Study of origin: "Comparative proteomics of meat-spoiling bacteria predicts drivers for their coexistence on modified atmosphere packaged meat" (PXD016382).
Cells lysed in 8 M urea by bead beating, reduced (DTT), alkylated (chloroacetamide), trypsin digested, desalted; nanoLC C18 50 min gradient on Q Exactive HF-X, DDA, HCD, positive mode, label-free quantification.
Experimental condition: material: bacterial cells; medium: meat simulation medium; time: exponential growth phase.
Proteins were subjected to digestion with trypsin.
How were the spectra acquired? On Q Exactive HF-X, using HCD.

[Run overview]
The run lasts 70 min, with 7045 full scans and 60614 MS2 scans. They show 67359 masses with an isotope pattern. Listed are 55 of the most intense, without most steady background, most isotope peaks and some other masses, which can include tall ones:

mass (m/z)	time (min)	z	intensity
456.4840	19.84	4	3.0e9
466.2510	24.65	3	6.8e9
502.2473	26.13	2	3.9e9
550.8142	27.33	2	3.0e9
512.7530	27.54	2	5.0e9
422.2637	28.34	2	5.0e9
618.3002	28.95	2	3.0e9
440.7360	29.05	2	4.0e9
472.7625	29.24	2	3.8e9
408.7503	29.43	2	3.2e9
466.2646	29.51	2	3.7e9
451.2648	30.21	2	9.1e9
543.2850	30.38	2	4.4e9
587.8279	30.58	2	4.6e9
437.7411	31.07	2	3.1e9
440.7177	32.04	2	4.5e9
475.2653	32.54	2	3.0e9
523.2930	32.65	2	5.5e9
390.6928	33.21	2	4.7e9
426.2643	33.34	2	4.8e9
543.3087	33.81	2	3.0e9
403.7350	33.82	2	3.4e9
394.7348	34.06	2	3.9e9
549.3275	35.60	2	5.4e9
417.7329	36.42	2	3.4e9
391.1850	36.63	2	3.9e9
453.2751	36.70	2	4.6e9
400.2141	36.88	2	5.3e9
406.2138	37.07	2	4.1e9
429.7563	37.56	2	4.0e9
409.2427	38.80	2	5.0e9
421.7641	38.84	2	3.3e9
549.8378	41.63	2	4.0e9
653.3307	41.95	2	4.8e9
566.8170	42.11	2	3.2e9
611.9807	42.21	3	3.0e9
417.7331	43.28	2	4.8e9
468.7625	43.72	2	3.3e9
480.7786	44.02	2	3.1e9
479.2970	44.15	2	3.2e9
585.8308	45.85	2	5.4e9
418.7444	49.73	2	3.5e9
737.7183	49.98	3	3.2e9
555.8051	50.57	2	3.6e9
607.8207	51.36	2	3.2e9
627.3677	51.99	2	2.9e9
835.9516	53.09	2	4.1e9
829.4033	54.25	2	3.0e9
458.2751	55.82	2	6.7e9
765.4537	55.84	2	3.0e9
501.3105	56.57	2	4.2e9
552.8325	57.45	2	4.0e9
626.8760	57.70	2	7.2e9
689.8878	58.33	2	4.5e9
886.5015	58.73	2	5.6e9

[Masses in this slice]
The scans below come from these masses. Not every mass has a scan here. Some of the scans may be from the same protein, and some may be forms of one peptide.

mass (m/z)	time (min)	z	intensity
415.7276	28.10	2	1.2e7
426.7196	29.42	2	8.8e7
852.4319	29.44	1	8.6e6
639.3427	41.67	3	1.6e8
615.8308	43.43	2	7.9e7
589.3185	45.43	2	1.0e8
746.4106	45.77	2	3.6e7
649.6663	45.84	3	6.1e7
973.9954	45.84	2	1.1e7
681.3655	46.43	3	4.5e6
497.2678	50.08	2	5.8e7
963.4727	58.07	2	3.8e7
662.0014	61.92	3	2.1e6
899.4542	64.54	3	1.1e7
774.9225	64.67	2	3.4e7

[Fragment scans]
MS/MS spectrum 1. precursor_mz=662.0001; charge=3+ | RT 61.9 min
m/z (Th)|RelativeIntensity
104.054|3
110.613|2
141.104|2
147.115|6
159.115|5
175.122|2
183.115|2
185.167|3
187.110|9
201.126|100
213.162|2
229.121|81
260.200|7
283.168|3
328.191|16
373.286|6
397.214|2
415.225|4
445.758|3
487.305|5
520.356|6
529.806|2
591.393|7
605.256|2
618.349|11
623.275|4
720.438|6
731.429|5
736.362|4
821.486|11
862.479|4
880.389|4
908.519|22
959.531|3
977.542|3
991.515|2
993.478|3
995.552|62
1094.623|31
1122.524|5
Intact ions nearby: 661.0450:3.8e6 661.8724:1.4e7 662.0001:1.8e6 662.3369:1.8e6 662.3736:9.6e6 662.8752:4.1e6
Top candidate: LDHLNDN[Deamidated]GLEMLMQIAR
Assignment confidence: favoured, 75%
Lower-ranked matches: LDHLN[Deamidated]DNGLEMLMQIAR [outside chance, 15%]
Protein: Trehalose 6-phosphate phosphorylase (C122C_1552, A0ABM9V721)
Labelled peaks, taking the likeliest candidate: 175.122: y1, 487.305: y4, 618.349: y5, 731.429: y6, 862.479: y7, 991.515: y8, 229.121: b2, 880.389: b8, 993.478: b9, 1122.524: b10, 201.126: a2, 104.054: Imm-M

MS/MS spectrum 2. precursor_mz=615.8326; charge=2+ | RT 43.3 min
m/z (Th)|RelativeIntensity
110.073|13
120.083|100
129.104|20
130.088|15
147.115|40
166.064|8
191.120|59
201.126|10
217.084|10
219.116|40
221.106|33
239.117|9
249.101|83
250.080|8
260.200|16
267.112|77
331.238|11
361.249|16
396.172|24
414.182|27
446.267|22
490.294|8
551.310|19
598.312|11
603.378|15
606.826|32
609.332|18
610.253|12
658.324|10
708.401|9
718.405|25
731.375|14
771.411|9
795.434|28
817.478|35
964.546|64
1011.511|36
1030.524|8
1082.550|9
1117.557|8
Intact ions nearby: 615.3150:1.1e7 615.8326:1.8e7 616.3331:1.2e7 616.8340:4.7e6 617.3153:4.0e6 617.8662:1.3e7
Top candidate: EHFVDIETIK
Assignment confidence: secure, 99%
Protein: Trehalose 6-phosphate phosphorylase (C122C_1552, A0ABM9V721)
Labelled peaks: 147.115: y1, 260.200: y2, 361.249: y3, 490.294: y4, 603.378: y5, 718.405: y6, 817.478: y7, 964.546: y8, 551.310: y9^2, 267.112: b2, 414.182: b3, 129.104: y1-H2O, 130.088: y1-NH3, 249.101: b2-H2O, 396.172: b3-H2O, 239.117: a2, 606.826: precursor-H2O^2, 110.073: Imm-H, 120.083: Imm-F

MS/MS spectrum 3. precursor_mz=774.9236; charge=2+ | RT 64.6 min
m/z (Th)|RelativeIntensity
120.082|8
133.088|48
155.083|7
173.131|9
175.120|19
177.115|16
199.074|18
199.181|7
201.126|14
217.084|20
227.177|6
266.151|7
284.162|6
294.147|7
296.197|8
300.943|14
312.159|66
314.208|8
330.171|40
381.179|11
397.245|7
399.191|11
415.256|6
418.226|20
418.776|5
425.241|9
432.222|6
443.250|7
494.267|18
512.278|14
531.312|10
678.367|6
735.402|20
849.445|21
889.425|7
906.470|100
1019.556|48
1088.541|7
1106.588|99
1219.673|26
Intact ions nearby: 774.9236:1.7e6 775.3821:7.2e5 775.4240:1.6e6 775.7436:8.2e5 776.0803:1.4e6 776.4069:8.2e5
Top candidate: ESLLSLGNGFLGWR
Assignment confidence: secure, 99%
Protein: Trehalose 6-phosphate phosphorylase (C122C_1552, A0ABM9V721)
Labelled peaks: 175.120: y1, 418.226: y3, 531.312: y4, 735.402: y6, 849.445: y7, 906.470: y8, 1019.556: y9, 1106.588: y10, 1219.673: y11, 217.084: b2, 330.171: b3, 443.250: b4, 199.074: b2-H2O, 312.159: b3-H2O, 425.241: b4-H2O, 512.278: b5-H2O, 173.131: internal SL-CO, 199.181: internal LL-CO, 201.126: internal SL, 227.177: internal LL, 314.208: internal SLL, 120.082: Imm-F

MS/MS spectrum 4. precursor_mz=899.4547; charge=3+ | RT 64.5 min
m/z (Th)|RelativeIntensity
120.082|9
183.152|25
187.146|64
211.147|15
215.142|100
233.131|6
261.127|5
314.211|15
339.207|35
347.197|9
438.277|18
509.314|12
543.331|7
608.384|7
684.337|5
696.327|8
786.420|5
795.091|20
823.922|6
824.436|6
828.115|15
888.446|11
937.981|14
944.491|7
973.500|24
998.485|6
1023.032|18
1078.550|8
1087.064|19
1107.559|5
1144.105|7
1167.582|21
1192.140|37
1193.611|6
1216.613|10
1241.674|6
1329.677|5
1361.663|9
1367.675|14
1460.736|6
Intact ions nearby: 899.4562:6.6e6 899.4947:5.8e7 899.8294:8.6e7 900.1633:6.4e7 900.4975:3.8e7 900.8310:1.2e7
Top candidate: GHIFWDELFALPYYSANEPTVAR
Assignment confidence: probable, 90%
Protein: Trehalose 6-phosphate phosphorylase (C122C_1552, A0ABM9V721)
Labelled peaks: 543.331: y5, 786.420: y7, 944.491: y9, 1107.559: y10, 1367.675: y12, 684.337: y12^2, 998.485: b8, 1329.677: b11, 120.082: Imm-F
Looks chimeric with: TIVPIQVAVESVVGHPQFVSFDAEK/3 at m/z 899.49, with 215.142: b2, 314.211: b3, 347.197: y3, 696.327: y6, 1167.582: y10, 1361.663: y12, 1460.736: y13

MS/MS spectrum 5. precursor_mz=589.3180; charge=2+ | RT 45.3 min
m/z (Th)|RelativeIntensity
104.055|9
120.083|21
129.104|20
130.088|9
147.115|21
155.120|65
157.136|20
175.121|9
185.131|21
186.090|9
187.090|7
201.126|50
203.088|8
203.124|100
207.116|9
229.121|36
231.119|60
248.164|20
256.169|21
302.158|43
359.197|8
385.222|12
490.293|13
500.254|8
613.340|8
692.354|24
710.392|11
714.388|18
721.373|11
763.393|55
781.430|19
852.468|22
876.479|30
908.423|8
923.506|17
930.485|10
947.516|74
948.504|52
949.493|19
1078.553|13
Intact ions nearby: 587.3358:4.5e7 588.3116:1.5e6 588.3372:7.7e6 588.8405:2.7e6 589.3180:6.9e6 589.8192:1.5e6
Top candidate: VMALASDLETK
Assignment confidence: secure, 99%
Protein: Trehalose 6-phosphate phosphorylase (C122C_1552, A0ABM9V721)
Labelled peaks: 147.115: y1, 248.164: y2, 490.293: y4, 692.354: y6, 763.393: y7, 876.479: y8, 947.516: y9, 1078.553: y10, 231.119: b2, 302.158: b3, 129.104: y1-H2O, 130.088: y1-NH3, 359.197: y3-H2O, 930.485: y9-NH3, 203.124: a2, 157.136: internal AL-CO, 185.131: internal AL, 201.126: internal DL-CO, 203.088: internal MA, 229.121: internal DL, 256.169: internal ALA, 104.055: Imm-M

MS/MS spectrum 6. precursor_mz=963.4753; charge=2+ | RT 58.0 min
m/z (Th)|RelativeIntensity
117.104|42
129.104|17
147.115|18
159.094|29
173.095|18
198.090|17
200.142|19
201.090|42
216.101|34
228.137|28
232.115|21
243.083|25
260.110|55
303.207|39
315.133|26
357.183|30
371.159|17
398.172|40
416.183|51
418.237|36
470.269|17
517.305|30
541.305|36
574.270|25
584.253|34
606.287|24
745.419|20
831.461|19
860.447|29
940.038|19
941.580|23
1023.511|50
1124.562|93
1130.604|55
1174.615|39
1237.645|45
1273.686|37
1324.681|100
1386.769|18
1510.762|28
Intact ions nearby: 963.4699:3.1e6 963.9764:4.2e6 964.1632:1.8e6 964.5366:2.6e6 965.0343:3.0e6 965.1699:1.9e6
Top candidate: AENTWSLTYDDIVDGVK
Assignment confidence: secure, 99%
Protein: Trehalose 6-phosphate phosphorylase (C122C_1552, A0ABM9V721)
Labelled peaks: 147.115: y1, 303.207: y3, 418.237: y4, 517.305: y5, 745.419: y7, 860.447: y8, 1023.511: y9, 1124.562: y10, 1237.645: y11, 1324.681: y12, 1510.762: y13, 201.090: b2, 315.133: b3, 416.183: b4, 129.104: y1-H2O, 398.172: b4-H2O, 584.253: b5-H2O, 173.095: a2, 198.090: internal NT-H2O, 216.101: internal NT, 159.094: Imm-W
Looks chimeric with: NIELAIVNTQGGQIGIMR/2 at m/z 964.04, with 228.137: b2, 357.183: b3, 470.269: b4, 541.305: b5, 831.461: y8, 1174.615: y11, 1273.686: y12, 1386.769: y13

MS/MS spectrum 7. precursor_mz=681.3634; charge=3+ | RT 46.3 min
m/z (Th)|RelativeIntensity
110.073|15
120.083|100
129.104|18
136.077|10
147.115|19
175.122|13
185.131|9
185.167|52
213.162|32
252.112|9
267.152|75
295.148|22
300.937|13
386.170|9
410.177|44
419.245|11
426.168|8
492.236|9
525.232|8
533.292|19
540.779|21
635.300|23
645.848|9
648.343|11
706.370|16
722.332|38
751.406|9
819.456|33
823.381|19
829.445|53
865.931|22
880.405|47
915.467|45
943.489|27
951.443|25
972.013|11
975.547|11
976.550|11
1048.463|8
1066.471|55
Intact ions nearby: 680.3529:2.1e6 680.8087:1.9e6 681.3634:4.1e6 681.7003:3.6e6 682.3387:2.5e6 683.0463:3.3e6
Top candidate: VLVDDNREHFVDIETIK
Assignment confidence: probable, 90%
Protein: Trehalose 6-phosphate phosphorylase (C122C_1552, A0ABM9V721)
Labelled peaks: 147.115: y1, 865.931: y14^2, 915.467: y15^2, 972.013: y16^2, 648.343: y16^3, 213.162: b2, 129.104: y1-H2O, 185.167: a2, 110.073: Imm-H, 120.083: Imm-F
Looks chimeric with: FFDAGTSGGMSGAR/2 at m/z 680.81, with 175.122: y1, 295.148: b2, 410.177: b3, 635.300: y7, 722.332: y8, 823.381: y9, 880.405: y10, 951.443: y11, 1066.471: y12

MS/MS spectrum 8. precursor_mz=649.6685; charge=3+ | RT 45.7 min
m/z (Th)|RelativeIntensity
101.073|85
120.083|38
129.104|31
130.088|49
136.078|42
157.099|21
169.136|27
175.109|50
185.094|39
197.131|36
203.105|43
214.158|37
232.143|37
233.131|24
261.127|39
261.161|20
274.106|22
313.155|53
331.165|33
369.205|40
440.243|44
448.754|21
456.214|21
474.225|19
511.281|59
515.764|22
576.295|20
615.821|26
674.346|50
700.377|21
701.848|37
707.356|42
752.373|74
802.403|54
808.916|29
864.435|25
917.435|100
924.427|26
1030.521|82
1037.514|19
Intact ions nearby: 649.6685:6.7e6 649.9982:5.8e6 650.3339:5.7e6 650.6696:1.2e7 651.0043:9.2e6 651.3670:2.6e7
Top candidate: TTQITGDSIIDQYAAHGR
Assignment confidence: secure, 99%
Protein: Trehalose 6-phosphate phosphorylase (C122C_1552, A0ABM9V721)
Labelled peaks: 232.143: y2, 369.205: y3, 440.243: y4, 511.281: y5, 674.346: y6, 802.403: y7, 917.435: y8, 1030.521: y9, 515.764: y9^2, 615.821: y11^2, 701.848: y13^2, 752.373: y14^2, 808.916: y15^2, 203.105: b2, 331.165: b3, 864.435: y16-NH3^2, 185.094: b2-H2O, 313.155: b3-H2O, 175.109: a2, 274.106: internal TGD, 101.073: Imm-Q, 136.078: Imm-Y

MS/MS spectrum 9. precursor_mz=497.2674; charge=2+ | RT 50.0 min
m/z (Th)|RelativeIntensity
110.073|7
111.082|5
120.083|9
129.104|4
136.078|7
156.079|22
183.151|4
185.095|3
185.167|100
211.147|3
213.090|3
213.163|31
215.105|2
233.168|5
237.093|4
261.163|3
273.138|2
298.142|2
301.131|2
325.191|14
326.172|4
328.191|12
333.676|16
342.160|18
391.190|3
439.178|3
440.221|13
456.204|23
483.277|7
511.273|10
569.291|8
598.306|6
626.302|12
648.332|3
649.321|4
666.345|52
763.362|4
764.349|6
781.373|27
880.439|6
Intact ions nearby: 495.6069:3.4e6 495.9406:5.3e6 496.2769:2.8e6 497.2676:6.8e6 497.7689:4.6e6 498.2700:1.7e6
Top candidate: IVDPINWH
Assignment confidence: secure, 99%
Protein: Trehalose 6-phosphate phosphorylase (C122C_1552, A0ABM9V721)
Labelled peaks: 156.079: y1, 342.160: y2, 456.204: y3, 569.291: y4, 666.345: y5, 333.676: y5^2, 781.373: y6, 391.190: y6^2, 880.439: y7, 213.163: b2, 328.191: b3, 439.178: y3-NH3, 649.321: y5-NH3, 763.362: y6-H2O, 764.349: y6-NH3, 185.167: a2, 183.151: internal PI-CO, 185.095: internal DP-CO, 211.147: internal PI, 213.090: internal DP, 215.105: internal VD, 273.138: internal NW-CO, 301.131: internal NW, 325.191: internal PIN, 440.221: internal DPIN, 511.273: internal PINW, 110.073: Imm-H

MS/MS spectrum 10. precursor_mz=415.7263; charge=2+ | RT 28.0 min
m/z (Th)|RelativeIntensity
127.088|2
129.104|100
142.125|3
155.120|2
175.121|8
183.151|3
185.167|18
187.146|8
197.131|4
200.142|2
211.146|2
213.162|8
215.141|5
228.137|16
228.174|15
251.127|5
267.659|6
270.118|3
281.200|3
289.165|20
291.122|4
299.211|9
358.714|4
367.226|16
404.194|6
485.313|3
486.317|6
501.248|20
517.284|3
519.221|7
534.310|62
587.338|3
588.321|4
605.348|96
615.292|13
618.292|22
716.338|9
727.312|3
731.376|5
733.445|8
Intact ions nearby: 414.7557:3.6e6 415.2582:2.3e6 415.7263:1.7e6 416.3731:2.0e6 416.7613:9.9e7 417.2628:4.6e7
Top candidate: VLVDDNR
Assignment confidence: secure, 99%
Protein: Trehalose 6-phosphate phosphorylase (C122C_1552, A0ABM9V721)
Labelled peaks: 175.121: y1, 289.165: y2, 404.194: y3, 519.221: y4, 618.292: y5, 731.376: y6, 213.162: b2, 185.167: a2

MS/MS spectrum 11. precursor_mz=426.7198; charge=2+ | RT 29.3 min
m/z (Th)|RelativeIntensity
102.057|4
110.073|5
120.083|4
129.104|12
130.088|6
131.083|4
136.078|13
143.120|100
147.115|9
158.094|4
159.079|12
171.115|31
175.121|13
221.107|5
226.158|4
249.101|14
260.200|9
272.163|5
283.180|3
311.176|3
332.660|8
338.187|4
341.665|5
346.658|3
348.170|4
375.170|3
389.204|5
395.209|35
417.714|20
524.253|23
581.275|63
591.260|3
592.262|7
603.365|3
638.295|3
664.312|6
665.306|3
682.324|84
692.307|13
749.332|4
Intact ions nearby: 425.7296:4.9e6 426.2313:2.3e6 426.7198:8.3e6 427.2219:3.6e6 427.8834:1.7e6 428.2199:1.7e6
Top candidate: GLTGEGYR
Assignment confidence: secure, 99%
Protein: Trehalose 6-phosphate phosphorylase (C122C_1552, A0ABM9V721)
Labelled peaks: 175.121: y1, 338.187: y2, 395.209: y3, 524.253: y4, 581.275: y5, 682.324: y6, 341.665: y6^2, 171.115: b2, 272.163: b3, 158.094: y1-NH3, 664.312: y6-H2O, 332.660: y6-H2O^2, 389.204: y7-H2O^2, 311.176: b4-H2O, 143.120: a2, 417.714: precursor-H2O^2, 131.083: internal TG-CO, 159.079: internal TG, 102.057: Imm-E, 136.078: Imm-Y

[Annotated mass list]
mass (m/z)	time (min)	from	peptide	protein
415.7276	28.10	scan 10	VLVDDNR	Trehalose 6-phosphate phosphorylase (A0ABM9V721)
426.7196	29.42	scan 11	GLTGEGYR	Trehalose 6-phosphate phosphorylase (A0ABM9V721)
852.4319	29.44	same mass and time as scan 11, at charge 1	GLTGEGYR	Trehalose 6-phosphate phosphorylase (A0ABM9V721)
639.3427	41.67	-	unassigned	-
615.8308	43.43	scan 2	EHFVDIETIK	Trehalose 6-phosphate phosphorylase (A0ABM9V721)
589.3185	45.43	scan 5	VMALASDLETK	Trehalose 6-phosphate phosphorylase (A0ABM9V721)
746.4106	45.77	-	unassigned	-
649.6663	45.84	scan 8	TTQITGDSIIDQYAAHGR	Trehalose 6-phosphate phosphorylase (A0ABM9V721)
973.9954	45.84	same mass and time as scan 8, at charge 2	TTQITGDSIIDQYAAHGR	Trehalose 6-phosphate phosphorylase (A0ABM9V721)
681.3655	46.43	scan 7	VLVDDNREHFVDIETIK	Trehalose 6-phosphate phosphorylase (A0ABM9V721)
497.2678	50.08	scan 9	IVDPINWH	Trehalose 6-phosphate phosphorylase (A0ABM9V721)
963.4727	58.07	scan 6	AENTWSLTYDDIVDGVK	Trehalose 6-phosphate phosphorylase (A0ABM9V721)
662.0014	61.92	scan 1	LDHLNDN[Deamidated]GLEMLMQIAR (site uncertain)	Trehalose 6-phosphate phosphorylase (A0ABM9V721)
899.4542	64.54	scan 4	GHIFWDELFALPYYSANEPTVAR	Trehalose 6-phosphate phosphorylase (A0ABM9V721)
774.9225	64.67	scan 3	ESLLSLGNGFLGWR	Trehalose 6-phosphate phosphorylase (A0ABM9V721)

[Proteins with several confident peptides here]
- Scans 1, 2, 3, 4, 5, 6, 7, 8, 9, 10 and 11: 11 peptides of Trehalose 6-phosphate phosphorylase (C122C_1552, A0ABM9V721). These scans cover residues 2-18, 23-36, 120-144, 222-239, 249-259, 334-364 and 444-460 of its 790 residues.